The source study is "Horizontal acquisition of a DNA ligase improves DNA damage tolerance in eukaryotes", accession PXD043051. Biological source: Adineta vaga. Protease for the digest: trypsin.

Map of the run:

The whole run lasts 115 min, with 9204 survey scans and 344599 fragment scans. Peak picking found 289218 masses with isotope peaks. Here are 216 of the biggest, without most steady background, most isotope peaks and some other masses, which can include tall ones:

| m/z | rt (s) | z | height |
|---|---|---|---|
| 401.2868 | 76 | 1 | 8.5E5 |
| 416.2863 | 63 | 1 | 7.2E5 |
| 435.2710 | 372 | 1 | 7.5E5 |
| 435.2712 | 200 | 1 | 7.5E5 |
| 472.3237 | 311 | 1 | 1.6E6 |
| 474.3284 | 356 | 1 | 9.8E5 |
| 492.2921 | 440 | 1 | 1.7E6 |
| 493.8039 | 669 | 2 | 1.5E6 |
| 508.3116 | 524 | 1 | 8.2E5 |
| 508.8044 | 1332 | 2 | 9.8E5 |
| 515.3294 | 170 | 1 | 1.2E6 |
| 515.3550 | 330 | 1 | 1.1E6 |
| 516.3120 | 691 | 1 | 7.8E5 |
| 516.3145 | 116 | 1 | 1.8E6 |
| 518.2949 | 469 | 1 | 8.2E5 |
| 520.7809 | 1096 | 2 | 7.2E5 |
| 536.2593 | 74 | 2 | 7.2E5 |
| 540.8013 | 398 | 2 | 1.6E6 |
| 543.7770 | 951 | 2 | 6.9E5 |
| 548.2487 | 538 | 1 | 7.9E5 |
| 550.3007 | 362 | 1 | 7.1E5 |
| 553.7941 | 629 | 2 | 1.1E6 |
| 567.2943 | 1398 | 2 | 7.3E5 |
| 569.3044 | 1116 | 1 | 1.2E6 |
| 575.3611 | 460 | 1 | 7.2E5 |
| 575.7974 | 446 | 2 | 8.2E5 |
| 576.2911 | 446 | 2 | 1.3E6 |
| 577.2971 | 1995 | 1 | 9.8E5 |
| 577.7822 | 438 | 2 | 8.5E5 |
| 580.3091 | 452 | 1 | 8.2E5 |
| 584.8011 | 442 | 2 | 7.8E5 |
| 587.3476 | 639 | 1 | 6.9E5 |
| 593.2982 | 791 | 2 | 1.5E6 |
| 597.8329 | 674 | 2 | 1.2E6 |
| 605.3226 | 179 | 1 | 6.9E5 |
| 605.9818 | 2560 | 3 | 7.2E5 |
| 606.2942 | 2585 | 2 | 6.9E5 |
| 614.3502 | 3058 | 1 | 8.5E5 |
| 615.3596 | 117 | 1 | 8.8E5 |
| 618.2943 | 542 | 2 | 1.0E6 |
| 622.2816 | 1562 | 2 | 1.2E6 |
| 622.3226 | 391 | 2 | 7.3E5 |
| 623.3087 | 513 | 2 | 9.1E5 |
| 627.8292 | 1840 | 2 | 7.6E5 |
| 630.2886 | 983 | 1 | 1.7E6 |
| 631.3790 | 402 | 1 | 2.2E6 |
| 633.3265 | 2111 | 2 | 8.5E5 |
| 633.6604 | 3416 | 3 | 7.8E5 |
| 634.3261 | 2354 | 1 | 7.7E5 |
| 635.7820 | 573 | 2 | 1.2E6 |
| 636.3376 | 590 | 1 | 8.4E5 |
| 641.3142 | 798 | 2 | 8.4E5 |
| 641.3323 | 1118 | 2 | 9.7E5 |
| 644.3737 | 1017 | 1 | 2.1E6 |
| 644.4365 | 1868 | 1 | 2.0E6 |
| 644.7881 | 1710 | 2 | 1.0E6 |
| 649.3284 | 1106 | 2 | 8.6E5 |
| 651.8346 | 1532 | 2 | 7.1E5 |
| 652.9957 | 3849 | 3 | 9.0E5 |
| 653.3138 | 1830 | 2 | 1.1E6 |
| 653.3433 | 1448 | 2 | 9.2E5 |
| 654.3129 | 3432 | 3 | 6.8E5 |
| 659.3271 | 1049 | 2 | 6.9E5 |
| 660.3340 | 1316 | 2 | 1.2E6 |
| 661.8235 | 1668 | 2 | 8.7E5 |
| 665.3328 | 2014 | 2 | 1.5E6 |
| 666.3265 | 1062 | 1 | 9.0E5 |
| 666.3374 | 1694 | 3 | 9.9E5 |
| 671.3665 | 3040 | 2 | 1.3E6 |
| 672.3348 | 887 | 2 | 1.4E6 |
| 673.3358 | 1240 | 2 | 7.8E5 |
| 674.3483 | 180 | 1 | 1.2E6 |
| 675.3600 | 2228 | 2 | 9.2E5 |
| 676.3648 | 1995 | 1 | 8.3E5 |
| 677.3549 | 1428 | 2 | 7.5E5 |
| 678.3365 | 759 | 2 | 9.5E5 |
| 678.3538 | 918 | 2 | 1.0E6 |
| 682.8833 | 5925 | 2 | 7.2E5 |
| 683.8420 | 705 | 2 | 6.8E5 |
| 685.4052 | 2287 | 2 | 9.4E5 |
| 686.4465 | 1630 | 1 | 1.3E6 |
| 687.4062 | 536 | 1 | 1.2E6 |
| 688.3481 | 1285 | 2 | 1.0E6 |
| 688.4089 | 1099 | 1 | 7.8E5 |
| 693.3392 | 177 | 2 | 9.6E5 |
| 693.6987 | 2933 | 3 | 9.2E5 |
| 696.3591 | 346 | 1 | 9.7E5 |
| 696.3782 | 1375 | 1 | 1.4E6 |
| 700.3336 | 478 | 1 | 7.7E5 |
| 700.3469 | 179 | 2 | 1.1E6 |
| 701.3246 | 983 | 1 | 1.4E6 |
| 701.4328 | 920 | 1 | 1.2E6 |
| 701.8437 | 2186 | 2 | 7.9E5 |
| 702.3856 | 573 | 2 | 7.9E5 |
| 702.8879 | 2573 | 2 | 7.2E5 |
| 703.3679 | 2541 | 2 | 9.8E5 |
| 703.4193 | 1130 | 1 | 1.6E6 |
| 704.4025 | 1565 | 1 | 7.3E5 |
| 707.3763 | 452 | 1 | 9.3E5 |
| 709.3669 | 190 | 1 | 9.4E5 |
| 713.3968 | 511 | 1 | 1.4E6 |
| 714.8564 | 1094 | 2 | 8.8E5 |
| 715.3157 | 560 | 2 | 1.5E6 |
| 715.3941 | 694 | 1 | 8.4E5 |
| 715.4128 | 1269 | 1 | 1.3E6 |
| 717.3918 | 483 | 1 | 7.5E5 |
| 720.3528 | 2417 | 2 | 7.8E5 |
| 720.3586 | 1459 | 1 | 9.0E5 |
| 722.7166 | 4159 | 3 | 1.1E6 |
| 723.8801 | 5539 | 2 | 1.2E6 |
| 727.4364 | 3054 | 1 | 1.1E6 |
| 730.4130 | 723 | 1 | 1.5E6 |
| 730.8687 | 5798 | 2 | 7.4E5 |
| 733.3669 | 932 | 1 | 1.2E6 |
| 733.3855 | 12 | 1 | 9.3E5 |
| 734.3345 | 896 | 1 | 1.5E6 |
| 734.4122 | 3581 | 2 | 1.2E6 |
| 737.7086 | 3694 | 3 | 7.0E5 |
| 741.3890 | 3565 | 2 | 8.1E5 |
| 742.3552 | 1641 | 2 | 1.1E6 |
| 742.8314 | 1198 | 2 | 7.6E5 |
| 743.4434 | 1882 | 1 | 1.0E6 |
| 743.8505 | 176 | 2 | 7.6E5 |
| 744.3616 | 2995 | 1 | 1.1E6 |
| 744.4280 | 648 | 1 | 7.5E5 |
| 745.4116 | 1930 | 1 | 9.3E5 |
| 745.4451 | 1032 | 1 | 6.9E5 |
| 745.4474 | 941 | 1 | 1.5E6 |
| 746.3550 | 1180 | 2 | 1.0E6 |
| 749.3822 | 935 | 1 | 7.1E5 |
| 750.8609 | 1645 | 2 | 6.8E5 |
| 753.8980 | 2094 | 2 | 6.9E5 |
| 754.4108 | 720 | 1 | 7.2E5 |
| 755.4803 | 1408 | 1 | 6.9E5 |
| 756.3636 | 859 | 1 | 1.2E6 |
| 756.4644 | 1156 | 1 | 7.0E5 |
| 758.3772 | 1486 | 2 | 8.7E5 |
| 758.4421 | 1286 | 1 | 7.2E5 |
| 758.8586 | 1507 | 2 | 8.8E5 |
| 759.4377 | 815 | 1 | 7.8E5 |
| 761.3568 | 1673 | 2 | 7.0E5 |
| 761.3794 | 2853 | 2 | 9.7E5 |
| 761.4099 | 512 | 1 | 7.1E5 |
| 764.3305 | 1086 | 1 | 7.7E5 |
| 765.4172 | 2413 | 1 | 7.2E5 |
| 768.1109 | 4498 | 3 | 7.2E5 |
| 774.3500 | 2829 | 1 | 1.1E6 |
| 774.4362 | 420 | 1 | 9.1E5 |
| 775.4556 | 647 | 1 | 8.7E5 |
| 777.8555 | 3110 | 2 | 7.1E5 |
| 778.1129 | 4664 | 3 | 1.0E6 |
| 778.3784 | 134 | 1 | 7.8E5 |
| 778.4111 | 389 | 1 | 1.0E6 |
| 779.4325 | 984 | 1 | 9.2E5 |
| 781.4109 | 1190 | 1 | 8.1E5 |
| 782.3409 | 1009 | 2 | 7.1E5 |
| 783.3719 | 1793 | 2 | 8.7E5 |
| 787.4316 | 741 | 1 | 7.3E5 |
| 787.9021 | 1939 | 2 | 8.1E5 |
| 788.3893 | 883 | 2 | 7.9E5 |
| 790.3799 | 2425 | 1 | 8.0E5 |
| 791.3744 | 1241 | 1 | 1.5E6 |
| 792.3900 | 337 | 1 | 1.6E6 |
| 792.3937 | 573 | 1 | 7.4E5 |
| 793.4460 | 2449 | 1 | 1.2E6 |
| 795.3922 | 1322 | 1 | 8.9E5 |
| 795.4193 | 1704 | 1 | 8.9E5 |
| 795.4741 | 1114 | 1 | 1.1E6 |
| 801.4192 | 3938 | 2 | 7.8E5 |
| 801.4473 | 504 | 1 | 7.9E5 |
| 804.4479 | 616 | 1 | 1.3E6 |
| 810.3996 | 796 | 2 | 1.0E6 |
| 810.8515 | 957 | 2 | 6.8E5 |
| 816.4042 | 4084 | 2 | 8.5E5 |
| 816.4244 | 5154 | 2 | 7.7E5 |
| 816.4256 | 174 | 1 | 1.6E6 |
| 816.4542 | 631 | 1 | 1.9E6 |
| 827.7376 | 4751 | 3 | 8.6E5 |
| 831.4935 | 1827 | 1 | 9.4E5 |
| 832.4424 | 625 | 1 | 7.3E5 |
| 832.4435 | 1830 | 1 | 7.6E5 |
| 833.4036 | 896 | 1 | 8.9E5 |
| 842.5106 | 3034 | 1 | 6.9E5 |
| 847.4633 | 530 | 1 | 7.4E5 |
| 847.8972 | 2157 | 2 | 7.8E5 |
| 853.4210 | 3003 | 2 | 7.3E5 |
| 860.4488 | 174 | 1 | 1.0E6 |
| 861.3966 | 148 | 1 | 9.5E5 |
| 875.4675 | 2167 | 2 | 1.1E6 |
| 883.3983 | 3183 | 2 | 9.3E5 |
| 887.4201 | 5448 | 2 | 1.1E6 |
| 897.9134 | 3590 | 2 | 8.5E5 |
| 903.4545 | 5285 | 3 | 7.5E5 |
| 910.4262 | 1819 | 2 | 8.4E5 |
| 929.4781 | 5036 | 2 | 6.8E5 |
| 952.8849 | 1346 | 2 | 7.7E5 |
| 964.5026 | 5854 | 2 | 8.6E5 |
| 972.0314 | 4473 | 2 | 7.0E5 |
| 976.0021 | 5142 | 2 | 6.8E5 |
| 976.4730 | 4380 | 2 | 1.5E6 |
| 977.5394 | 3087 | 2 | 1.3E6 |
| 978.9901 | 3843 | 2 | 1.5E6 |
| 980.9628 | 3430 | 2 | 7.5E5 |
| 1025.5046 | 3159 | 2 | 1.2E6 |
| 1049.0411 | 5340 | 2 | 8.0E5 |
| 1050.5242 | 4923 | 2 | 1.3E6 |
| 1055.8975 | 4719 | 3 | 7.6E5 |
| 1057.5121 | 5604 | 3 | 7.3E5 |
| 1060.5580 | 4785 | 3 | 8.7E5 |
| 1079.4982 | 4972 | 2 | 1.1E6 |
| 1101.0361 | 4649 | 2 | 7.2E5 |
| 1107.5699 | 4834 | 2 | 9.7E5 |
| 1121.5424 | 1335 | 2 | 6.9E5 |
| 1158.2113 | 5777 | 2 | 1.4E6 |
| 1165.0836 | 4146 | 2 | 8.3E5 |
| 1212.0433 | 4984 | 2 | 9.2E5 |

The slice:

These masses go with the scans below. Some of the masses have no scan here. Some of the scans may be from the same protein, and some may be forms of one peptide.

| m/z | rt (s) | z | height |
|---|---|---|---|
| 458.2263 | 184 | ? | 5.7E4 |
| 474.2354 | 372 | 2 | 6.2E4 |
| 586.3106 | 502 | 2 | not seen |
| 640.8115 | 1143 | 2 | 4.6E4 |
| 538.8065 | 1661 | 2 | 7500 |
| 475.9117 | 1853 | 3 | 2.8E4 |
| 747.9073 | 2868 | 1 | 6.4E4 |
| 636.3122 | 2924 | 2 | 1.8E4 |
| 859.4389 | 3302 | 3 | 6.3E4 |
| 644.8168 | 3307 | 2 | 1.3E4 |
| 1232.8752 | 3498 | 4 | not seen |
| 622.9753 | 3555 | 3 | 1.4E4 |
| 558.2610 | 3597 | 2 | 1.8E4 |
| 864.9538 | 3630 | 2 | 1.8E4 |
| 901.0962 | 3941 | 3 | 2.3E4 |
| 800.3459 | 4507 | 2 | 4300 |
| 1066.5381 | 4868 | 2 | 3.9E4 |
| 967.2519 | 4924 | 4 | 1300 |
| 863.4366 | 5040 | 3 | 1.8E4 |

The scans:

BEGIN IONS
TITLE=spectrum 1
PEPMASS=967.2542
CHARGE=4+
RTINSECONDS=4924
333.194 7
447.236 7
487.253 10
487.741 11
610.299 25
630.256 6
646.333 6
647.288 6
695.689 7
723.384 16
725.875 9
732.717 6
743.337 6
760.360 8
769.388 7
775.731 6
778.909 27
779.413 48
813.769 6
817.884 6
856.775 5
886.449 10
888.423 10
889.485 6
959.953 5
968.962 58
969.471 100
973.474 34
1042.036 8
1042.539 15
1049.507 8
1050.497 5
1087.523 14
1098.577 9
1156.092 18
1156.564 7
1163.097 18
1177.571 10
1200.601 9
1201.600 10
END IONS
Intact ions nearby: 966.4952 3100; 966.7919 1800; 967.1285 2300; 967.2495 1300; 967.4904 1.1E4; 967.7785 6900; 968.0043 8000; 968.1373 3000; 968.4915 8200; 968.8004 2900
Matched peaks: 646.333 is y(6), 973.474 is y(9), 1087.523 is y(10), 1200.601 is y(11), 778.909 is b(13)²⁺, 1042.036 is b(18)²⁺, 1098.577 is b(19)²⁺, 732.717 is b(19)³⁺, 1163.097 is b(20)²⁺, 775.731 is b(20)³⁺, 779.413 is b(13)²⁺ iso1, 1042.539 is b(18)²⁺ iso1, 1201.600 is y(11) iso1
Sequence: LPTRPISLEDRYDPPANFLEIEVLNPETHGFASK
Posterior probability: 60%
Protein: Sorting nexin-3 (EDS130_LOCUS11162, A0A814BN42, Adineta ricciae), if the peptide is right

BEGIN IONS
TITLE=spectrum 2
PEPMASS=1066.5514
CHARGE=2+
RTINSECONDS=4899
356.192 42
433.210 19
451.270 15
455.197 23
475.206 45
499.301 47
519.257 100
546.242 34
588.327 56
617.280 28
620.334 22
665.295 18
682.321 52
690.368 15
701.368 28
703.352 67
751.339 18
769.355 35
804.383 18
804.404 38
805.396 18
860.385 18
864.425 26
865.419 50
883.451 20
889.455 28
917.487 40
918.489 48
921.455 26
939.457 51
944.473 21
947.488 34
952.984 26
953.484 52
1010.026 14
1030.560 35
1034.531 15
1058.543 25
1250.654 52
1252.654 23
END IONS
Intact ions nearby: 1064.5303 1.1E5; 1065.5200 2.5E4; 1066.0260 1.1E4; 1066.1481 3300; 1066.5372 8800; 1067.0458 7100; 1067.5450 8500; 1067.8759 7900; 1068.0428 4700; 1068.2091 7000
Matched peaks: 451.270 is y(3), 588.327 is y(4), 703.352 is y(5), 804.404 is y(6), 917.487 is y(7), 1030.560 is y(8), 1250.654 is y(10), 952.984 is y(15)²⁺, 356.192 is b(3), 519.257 is b(4), 682.321 is b(5), 769.355 is b(6), 939.457 is b(8), 944.473 is y(15)-NH3²⁺, 665.295 is b(5)-NH3, 751.339 is b(6)-H2O, 864.425 is b(7)-H2O, 865.419 is b(7)-NH3, 921.455 is b(8)-H2O, 455.197 is internal-QYY, 953.484 is y(15)²⁺ iso1
Sequence: NIQYYSLGYLLTDHYLR
Posterior probability: 99%
Protein: Sorting nexin-3 (EDS130_LOCUS11162, A0A814BN42, Adineta ricciae)

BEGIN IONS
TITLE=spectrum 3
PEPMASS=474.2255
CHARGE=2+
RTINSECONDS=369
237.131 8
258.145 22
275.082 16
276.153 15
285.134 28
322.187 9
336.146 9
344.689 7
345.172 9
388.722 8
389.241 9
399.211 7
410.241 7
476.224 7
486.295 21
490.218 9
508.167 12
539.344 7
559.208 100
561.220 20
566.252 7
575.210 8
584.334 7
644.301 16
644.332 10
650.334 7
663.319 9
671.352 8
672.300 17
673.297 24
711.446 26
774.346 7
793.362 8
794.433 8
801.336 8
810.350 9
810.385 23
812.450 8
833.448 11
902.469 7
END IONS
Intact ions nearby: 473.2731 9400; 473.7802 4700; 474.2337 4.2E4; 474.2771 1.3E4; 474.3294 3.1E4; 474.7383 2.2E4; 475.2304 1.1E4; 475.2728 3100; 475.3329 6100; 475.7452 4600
Matched peaks: 276.153 is y(2), 389.241 is y(3), 663.319 is y(5), 810.385 is y(6), 285.134 is b(2), 559.208 is b(4), 672.300 is b(5), 801.336 is b(6), 258.145 is y(2)-H2O, 793.362 is y(6)-NH3, 644.301 is a(5), 275.082 is internal-C(cam)N
Sequence: HFC(cam)NIEK
Posterior probability: 95%
Protein: PPC domain-containing protein (XAT740_LOCUS3909, A0A813U0N7, Adineta ricciae)

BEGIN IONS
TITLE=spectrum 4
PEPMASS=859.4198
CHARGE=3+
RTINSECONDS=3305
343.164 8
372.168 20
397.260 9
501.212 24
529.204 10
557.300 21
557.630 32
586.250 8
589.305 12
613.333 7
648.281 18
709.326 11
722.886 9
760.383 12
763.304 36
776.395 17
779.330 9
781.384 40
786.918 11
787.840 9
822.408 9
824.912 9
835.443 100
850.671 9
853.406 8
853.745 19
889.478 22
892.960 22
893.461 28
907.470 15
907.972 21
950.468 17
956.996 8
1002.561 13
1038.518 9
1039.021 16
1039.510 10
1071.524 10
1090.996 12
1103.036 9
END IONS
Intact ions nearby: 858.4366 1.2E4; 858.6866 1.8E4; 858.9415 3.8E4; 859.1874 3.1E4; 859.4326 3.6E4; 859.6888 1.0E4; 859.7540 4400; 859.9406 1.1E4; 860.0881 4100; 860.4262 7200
Matched peaks: 397.260 is y(3), 613.333 is y(5), 776.395 is y(6), 889.478 is y(7), 1002.561 is y(8), 907.470 is y(15)²⁺, 1038.518 is y(17)²⁺, 1103.036 is y(18)²⁺, 781.384 is y(19)³⁺, 372.168 is b(3), 501.212 is b(4), 648.281 is b(5), 763.304 is b(6), 787.840 is b(13)²⁺, 779.330 is b(13)-NH3²⁺, 853.406 is parent-H2O³⁺, 853.745 is parent-NH3³⁺, 529.204 is internal-HEFD, 907.972 is y(15)²⁺ iso1, 1039.021 is y(17)²⁺ iso1
Sequence: YAHEFDPDLDENKLIYTDIHK
Posterior probability: 90%
Protein: ADP-ribosylation factor-like protein 2-binding protein (EDS130_LOCUS23758, A0A816H093, Adineta ricciae)

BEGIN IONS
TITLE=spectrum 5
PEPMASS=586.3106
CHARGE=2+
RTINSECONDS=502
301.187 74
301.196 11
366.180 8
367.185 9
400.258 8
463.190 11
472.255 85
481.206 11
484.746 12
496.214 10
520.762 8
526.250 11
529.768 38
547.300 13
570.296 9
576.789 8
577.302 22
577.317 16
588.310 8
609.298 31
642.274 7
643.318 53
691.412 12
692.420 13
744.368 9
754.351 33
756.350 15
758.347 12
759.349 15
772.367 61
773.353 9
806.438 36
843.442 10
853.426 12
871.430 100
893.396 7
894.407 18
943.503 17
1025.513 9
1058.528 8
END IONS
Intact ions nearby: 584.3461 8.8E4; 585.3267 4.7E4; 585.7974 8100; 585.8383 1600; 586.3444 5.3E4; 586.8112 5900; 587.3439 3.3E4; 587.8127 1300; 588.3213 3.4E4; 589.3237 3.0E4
Matched peaks: 301.187 is y(3), 400.258 is y(4), 691.412 is y(6), 806.438 is y(7), 943.503 is y(8), 472.255 is y(8)²⁺, 1058.528 is y(9), 529.768 is y(9)²⁺, 366.180 is b(3), 481.206 is b(4), 609.298 is b(5), 772.367 is b(6), 871.430 is b(7), 484.746 is b(8)²⁺, 1025.513 is b(9), 520.762 is y(9)-H2O²⁺, 463.190 is b(4)-H2O, 754.351 is b(6)-H2O, 853.426 is b(7)-H2O, 744.368 is a(6), 843.442 is a(7), 577.302 is parent-H2O²⁺, 496.214 is internal-DHDK
Sequence: IDHDKYVPGK
Posterior probability: 99%
Protein: a variant or close relative of Sorting nexin-3 (EDS130_LOCUS11162, A0A814BN42, Adineta ricciae)

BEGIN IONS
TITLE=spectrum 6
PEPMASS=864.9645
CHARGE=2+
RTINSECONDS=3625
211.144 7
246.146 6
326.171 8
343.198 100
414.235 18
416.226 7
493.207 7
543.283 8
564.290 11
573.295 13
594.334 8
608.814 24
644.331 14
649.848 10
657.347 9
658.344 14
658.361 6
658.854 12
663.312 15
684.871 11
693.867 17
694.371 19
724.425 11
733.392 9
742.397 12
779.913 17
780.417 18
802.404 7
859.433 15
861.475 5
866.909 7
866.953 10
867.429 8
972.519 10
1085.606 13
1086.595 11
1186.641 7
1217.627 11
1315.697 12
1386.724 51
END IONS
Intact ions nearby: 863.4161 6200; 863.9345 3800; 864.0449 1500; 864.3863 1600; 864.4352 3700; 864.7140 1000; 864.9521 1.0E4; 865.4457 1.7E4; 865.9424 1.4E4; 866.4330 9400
Matched peaks: -
Sequence: no peptide assigned

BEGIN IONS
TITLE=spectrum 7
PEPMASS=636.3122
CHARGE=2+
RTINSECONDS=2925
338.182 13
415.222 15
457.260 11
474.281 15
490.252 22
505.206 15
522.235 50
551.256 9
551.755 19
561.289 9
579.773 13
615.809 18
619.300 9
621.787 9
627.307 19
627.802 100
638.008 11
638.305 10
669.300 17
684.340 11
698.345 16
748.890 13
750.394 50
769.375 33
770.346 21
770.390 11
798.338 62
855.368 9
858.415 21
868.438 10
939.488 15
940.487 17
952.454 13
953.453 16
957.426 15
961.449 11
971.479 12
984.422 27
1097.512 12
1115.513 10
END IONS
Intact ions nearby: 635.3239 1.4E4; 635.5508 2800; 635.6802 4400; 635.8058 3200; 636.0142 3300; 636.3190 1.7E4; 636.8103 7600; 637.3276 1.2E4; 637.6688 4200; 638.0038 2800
Matched peaks: 474.281 is y(3), 750.394 is y(5), 952.454 is y(7), 1115.513 is y(8), 522.235 is b(4), 669.300 is b(5), 798.338 is b(6), 984.422 is b(7), 1097.512 is b(8), 457.260 is y(3)-NH3, 505.206 is b(4)-NH3, 770.346 is a(6), 627.307 is parent-H2O²⁺, 627.802 is parent-NH3²⁺, 953.453 is y(7) iso1
Sequence: RYSDFEWLR
Posterior probability: 99%
Protein: Sorting nexin-3 (EDS130_LOCUS11162, A0A814BN42, Adineta ricciae)

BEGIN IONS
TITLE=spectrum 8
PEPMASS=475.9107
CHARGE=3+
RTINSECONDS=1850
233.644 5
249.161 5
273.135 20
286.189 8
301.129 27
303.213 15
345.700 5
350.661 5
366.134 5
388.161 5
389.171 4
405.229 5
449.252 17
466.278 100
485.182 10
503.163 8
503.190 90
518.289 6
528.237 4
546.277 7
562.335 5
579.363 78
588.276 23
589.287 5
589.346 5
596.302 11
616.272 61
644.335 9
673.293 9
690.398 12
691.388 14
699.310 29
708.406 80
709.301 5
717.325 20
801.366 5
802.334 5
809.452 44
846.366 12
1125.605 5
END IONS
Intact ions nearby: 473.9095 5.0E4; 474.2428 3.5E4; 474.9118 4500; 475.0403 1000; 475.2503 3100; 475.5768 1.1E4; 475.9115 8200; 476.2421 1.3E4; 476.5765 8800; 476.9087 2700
Matched peaks: 303.213 is y(2), 466.278 is y(3), 233.644 is y(3)²⁺, 579.363 is y(4), 708.406 is y(5), 1125.605 is y(9), 286.189 is y(2)-NH3, 449.252 is y(3)-NH3, 562.335 is y(4)-NH3, 690.398 is y(5)-H2O, 691.388 is y(5)-NH3, 345.700 is y(5)-H2O²⁺, 350.661 is b(7)-H2O²⁺
Sequence: NDAAKM(ox)AEIYRK
Posterior probability: 85%
Protein: Uncharacterized protein (JYZ213_LOCUS106, A0A819E7R0, Adineta steineri)

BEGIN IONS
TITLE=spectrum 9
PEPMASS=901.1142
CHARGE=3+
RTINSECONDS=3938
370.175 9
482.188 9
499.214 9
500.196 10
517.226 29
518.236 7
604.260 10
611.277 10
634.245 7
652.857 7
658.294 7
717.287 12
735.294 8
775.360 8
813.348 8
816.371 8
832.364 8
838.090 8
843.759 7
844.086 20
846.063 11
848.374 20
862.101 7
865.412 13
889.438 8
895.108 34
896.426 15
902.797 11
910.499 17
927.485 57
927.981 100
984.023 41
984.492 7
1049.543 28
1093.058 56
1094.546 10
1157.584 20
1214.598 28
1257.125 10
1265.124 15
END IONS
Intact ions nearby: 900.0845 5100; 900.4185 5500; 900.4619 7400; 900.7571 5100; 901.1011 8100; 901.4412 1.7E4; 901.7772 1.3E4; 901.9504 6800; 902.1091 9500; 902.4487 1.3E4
Matched peaks: -
Sequence: not identified

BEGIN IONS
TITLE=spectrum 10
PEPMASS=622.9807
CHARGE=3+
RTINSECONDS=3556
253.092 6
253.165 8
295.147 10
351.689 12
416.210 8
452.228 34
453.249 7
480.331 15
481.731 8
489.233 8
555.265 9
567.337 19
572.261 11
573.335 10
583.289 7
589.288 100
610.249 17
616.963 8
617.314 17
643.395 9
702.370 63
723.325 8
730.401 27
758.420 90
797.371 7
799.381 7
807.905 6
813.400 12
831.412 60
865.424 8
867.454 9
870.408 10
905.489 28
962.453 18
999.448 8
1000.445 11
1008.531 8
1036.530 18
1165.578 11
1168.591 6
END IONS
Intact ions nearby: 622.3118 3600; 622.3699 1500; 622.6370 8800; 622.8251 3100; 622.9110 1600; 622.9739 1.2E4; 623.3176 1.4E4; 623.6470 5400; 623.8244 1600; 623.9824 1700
Matched peaks: 452.228 is y(3), 589.288 is y(4), 295.147 is y(4)²⁺, 702.370 is y(5), 351.689 is y(5)²⁺, 831.412 is y(6), 416.210 is y(6)²⁺, 962.453 is y(7), 481.731 is y(7)²⁺, 555.265 is y(8)²⁺, 799.381 is y(12)²⁺, 480.331 is b(4), 643.395 is b(5), 758.420 is b(6), 905.489 is b(7), 453.249 is b(7)²⁺, 1036.530 is b(8), 1165.578 is b(9), 583.289 is b(9)²⁺, 572.261 is y(4)-NH3, 813.400 is y(6)-H2O, 253.165 is b(2)-NH3, 1008.531 is a(8), 617.314 is parent-NH3³⁺, 489.233 is internal-PIYD
Sequence: LRPIYDFMEIHNYR
Posterior probability: 99%
Protein: Sorting nexin-3 (EDS130_LOCUS11162, A0A814BN42, Adineta ricciae)

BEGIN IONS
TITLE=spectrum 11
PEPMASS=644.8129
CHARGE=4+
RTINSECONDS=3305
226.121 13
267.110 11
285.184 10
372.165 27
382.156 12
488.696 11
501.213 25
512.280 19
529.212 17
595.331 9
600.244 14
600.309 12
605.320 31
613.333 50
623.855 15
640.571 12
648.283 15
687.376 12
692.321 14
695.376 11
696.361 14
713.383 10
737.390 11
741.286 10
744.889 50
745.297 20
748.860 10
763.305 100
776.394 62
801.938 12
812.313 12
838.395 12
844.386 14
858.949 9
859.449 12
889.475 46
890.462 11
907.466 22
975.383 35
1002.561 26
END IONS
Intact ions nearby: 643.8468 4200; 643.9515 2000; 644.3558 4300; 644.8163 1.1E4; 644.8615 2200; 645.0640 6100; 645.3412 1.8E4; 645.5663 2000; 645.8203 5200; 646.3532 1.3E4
Same neutral mass as scan 4, in a different charge state and at about the same time. Shared peaks include scan 4's b(4), b(5), b(6), y(5), y(6), y(7), y(8) and y(15)²⁺.
Matched peaks: 512.280 is y(4), 613.333 is y(5), 776.394 is y(6), 889.475 is y(7), 1002.561 is y(8), 687.376 is y(11)²⁺, 744.889 is y(12)²⁺, 858.949 is y(14)²⁺, 907.466 is y(15)²⁺, 605.320 is y(15)³⁺, 372.165 is b(3), 501.213 is b(4), 648.283 is b(5), 763.305 is b(6), 382.156 is b(6)²⁺, 975.383 is b(8), 844.386 is b(14)²⁺, 595.331 is y(5)-H2O, 745.297 is b(6)-H2O, 267.110 is internal-HE, 859.449 is y(14)²⁺ iso1
Sequence: YAHEFDPDLDENKLIYTDIHK
Posterior probability: 99%
Protein: ADP-ribosylation factor-like protein 2-binding protein (EDS130_LOCUS23758, A0A816H093, Adineta ricciae)

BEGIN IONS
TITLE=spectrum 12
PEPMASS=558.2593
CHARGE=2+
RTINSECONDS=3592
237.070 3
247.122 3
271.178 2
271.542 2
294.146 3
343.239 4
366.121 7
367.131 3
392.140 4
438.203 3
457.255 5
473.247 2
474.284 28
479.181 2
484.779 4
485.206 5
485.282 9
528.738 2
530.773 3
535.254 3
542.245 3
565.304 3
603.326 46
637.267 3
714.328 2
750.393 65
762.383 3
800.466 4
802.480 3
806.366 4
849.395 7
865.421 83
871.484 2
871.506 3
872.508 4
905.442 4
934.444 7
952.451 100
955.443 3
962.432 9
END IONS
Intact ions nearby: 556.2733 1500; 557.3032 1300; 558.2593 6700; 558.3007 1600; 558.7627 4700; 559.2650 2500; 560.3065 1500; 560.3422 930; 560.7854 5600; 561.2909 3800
Against scan 7, this peptide measures about 156.11 Da lighter. Recurring here: that scan's y(3), y(5) and y(7).
Matched peaks: 474.284 is y(3), 603.326 is y(4), 750.393 is y(5), 865.421 is y(6), 952.451 is y(7), 271.178 is y(2)-NH3, 457.255 is y(3)-NH3, 934.444 is y(7)-H2O
Sequence: YSDFEWLR
Posterior probability: 95%
Protein: Sorting nexin-3 (EDS130_LOCUS11162, A0A814BN42, Adineta ricciae)

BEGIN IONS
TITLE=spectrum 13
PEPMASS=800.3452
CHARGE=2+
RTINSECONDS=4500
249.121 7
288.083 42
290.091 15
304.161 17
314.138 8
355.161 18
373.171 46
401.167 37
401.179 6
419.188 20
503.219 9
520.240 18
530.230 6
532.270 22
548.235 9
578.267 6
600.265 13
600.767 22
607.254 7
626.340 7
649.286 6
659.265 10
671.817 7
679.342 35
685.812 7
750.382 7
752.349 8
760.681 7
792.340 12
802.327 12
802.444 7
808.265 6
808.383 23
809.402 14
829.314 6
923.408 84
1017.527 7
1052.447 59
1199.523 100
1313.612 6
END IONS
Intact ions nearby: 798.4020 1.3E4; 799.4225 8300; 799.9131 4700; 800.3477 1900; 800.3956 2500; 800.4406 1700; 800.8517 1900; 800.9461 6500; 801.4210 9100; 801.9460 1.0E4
Matched peaks: 304.161 is y(2), 808.383 is y(6), 923.408 is y(7), 1052.447 is y(8), 1199.523 is y(9), 600.265 is y(9)²⁺, 288.083 is b(3), 401.167 is b(4), 548.235 is b(5), 530.230 is b(5)-H2O, 659.265 is b(6)-H2O, 373.171 is a(4), 520.240 is a(5)
Sequence: DDGIFEDDFIEER
Posterior probability: 99%
Protein: a variant or close relative of Sorting nexin-3 (EDS130_LOCUS11162, A0A814BN42, Adineta ricciae)

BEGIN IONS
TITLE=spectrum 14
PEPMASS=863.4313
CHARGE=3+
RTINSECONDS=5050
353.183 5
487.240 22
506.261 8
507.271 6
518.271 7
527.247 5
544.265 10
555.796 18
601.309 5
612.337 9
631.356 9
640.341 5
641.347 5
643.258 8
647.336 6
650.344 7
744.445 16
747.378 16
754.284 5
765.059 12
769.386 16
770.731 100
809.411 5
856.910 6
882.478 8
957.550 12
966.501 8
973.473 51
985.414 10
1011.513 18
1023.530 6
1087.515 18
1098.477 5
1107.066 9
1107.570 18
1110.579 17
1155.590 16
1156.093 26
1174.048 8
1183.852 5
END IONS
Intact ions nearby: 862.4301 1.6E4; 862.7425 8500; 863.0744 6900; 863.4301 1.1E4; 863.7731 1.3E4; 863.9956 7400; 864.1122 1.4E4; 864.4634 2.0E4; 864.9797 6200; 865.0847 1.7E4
Matched peaks: 747.378 is y(7), 973.473 is y(9), 487.240 is y(9)²⁺, 1087.515 is y(10), 544.265 is y(10)²⁺, 650.344 is y(12)²⁺, 1107.066 is y(20)²⁺, 1155.590 is y(21)²⁺, 770.731 is y(21)³⁺, 640.341 is internal-PPANFL, 1107.570 is y(20)²⁺ iso1, 1156.093 is y(21)²⁺ iso1
Sequence: YDPPANFLEIEVLNPETHGFASK
Posterior probability: 90%
Protein: Sorting nexin-3 (EDS130_LOCUS11162, A0A814BN42, Adineta ricciae)

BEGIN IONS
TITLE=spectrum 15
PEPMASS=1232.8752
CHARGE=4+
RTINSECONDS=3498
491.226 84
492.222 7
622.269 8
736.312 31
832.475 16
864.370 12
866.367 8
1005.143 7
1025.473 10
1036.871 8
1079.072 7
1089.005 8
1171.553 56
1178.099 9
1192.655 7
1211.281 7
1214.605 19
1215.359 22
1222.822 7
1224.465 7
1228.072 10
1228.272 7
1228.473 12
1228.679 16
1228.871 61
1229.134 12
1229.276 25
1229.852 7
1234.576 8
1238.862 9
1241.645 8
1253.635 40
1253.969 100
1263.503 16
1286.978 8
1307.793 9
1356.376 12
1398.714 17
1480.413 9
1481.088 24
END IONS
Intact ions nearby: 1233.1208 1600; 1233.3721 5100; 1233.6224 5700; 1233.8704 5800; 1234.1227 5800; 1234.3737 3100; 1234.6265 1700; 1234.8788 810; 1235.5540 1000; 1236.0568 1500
Matched peaks: -
Sequence: not identified

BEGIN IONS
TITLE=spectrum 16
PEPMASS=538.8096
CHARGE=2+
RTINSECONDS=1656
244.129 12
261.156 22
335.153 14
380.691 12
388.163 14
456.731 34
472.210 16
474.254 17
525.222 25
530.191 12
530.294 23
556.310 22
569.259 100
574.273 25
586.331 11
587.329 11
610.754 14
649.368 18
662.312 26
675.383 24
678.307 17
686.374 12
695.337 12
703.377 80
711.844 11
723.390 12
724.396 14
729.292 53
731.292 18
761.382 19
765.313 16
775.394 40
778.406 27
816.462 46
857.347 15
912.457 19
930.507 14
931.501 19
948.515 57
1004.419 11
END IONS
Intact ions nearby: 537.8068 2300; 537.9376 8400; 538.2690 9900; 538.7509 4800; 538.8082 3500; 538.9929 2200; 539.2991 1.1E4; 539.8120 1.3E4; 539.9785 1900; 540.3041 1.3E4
Matched peaks: 261.156 is y(2), 649.368 is y(5), 778.406 is y(6), 948.515 is y(8), 556.310 is b(5), 703.377 is b(6), 816.462 is b(7), 930.507 is b(8), 244.129 is y(2)-NH3, 761.382 is y(6)-NH3, 675.383 is a(6), 530.294 is parent-NH3²⁺
Sequence: KGLEQFINK
Posterior probability: 98%
Protein: Sorting nexin-3 (EDS130_LOCUS11162, A0A814BN42, Adineta ricciae)

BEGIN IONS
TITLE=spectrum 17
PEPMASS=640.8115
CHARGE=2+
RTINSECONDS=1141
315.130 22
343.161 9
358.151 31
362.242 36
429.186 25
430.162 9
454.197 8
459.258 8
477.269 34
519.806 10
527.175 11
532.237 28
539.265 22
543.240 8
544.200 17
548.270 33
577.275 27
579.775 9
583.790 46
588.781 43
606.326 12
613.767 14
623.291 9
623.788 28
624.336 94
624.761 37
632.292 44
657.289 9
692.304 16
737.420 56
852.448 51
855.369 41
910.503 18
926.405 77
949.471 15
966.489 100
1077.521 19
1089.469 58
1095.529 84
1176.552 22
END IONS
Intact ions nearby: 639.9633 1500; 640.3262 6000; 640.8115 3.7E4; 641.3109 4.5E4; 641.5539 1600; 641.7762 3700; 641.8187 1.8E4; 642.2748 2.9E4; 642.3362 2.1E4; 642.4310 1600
Matched peaks: 362.242 is y(3), 477.269 is y(4), 624.336 is y(5), 737.420 is y(6), 852.448 is y(7), 966.489 is y(8), 1095.529 is y(9), 548.270 is y(9)²⁺, 583.790 is y(10)²⁺, 315.130 is b(3), 544.200 is b(5), 657.289 is b(6), 459.258 is y(4)-H2O, 606.326 is y(5)-H2O, 949.471 is y(8)-NH3, 1077.521 is y(9)-H2O, 539.265 is y(9)-H2O²⁺, 527.175 is b(5)-NH3, 632.292 is parent-NH3²⁺, 343.161 is internal-NDI
Sequence: NAENDIFDSKK
Posterior probability: 75%

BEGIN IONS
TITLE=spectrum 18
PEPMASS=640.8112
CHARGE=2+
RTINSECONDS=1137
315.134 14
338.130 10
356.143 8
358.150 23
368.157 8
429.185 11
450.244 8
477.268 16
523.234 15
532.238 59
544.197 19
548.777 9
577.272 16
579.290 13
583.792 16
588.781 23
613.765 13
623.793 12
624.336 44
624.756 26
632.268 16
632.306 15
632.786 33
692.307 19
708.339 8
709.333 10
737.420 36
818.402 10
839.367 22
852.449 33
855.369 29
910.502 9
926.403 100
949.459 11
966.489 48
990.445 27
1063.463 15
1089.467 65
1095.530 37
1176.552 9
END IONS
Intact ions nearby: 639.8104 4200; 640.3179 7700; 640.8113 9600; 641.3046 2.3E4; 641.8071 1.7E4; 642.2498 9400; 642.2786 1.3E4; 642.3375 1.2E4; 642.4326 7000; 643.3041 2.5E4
Matched peaks: 477.268 is y(4), 624.336 is y(5), 737.420 is y(6), 852.449 is y(7), 966.489 is y(8), 1095.530 is y(9), 583.792 is y(10)²⁺, 315.134 is b(3), 544.197 is b(5), 949.459 is y(8)-NH3
Sequence: NAENDIFDSKK
Posterior probability: 75%

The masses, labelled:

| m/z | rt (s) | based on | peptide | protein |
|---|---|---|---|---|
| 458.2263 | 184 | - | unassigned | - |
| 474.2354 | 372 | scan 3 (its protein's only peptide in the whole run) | HFC(cam)NIEK | PPC domain-containing protein (A0A813U0N7) (rests on one peptide) |
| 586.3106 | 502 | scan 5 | IDHDKYVPGK | a variant or close relative of Sorting nexin-3 (A0A814BN42) |
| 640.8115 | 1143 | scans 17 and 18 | NAENDIFDSKK (uncertain) | - |
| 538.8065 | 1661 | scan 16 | KGLEQFINK | Sorting nexin-3 (A0A814BN42) |
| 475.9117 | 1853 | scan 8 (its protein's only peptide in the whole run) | NDAAKM(ox)AEIYRK | Uncharacterized protein (A0A819E7R0) (rests on one peptide) |
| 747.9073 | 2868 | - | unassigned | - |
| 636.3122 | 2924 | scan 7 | RYSDFEWLR | Sorting nexin-3 (A0A814BN42) |
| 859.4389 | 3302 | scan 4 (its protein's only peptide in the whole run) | YAHEFDPDLDENKLIYTDIHK | ADP-ribosylation factor-like protein 2-binding protein (A0A816H093) (rests on one peptide) |
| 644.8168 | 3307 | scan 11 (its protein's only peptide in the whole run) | YAHEFDPDLDENKLIYTDIHK | ADP-ribosylation factor-like protein 2-binding protein (A0A816H093) (rests on one peptide) |
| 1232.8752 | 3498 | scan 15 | unassigned | - |
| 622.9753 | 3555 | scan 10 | LRPIYDFMEIHNYR | Sorting nexin-3 (A0A814BN42) |
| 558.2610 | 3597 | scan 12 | YSDFEWLR | Sorting nexin-3 (A0A814BN42) |
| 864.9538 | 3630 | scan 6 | unassigned | - |
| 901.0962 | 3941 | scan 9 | unassigned | - |
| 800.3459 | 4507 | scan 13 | DDGIFEDDFIEER | a variant or close relative of Sorting nexin-3 (A0A814BN42) |
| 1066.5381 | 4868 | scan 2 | NIQYYSLGYLLTDHYLR | Sorting nexin-3 (A0A814BN42) |
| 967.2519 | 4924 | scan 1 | LPTRPISLEDRYDPPANFLEIEVLNPETHGFASK (uncertain) | Sorting nexin-3 (A0A814BN42), if the peptide is right |
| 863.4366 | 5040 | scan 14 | YDPPANFLEIEVLNPETHGFASK | Sorting nexin-3 (A0A814BN42) |

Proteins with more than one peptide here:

- Scans 2, 5, 7, 10, 12, 13, 14 and 16: 8 peptides of Sorting nexin-3 (EDS130_LOCUS11162, A0A814BN42, Adineta ricciae) or of its close relatives. Scan 1 may belong here too.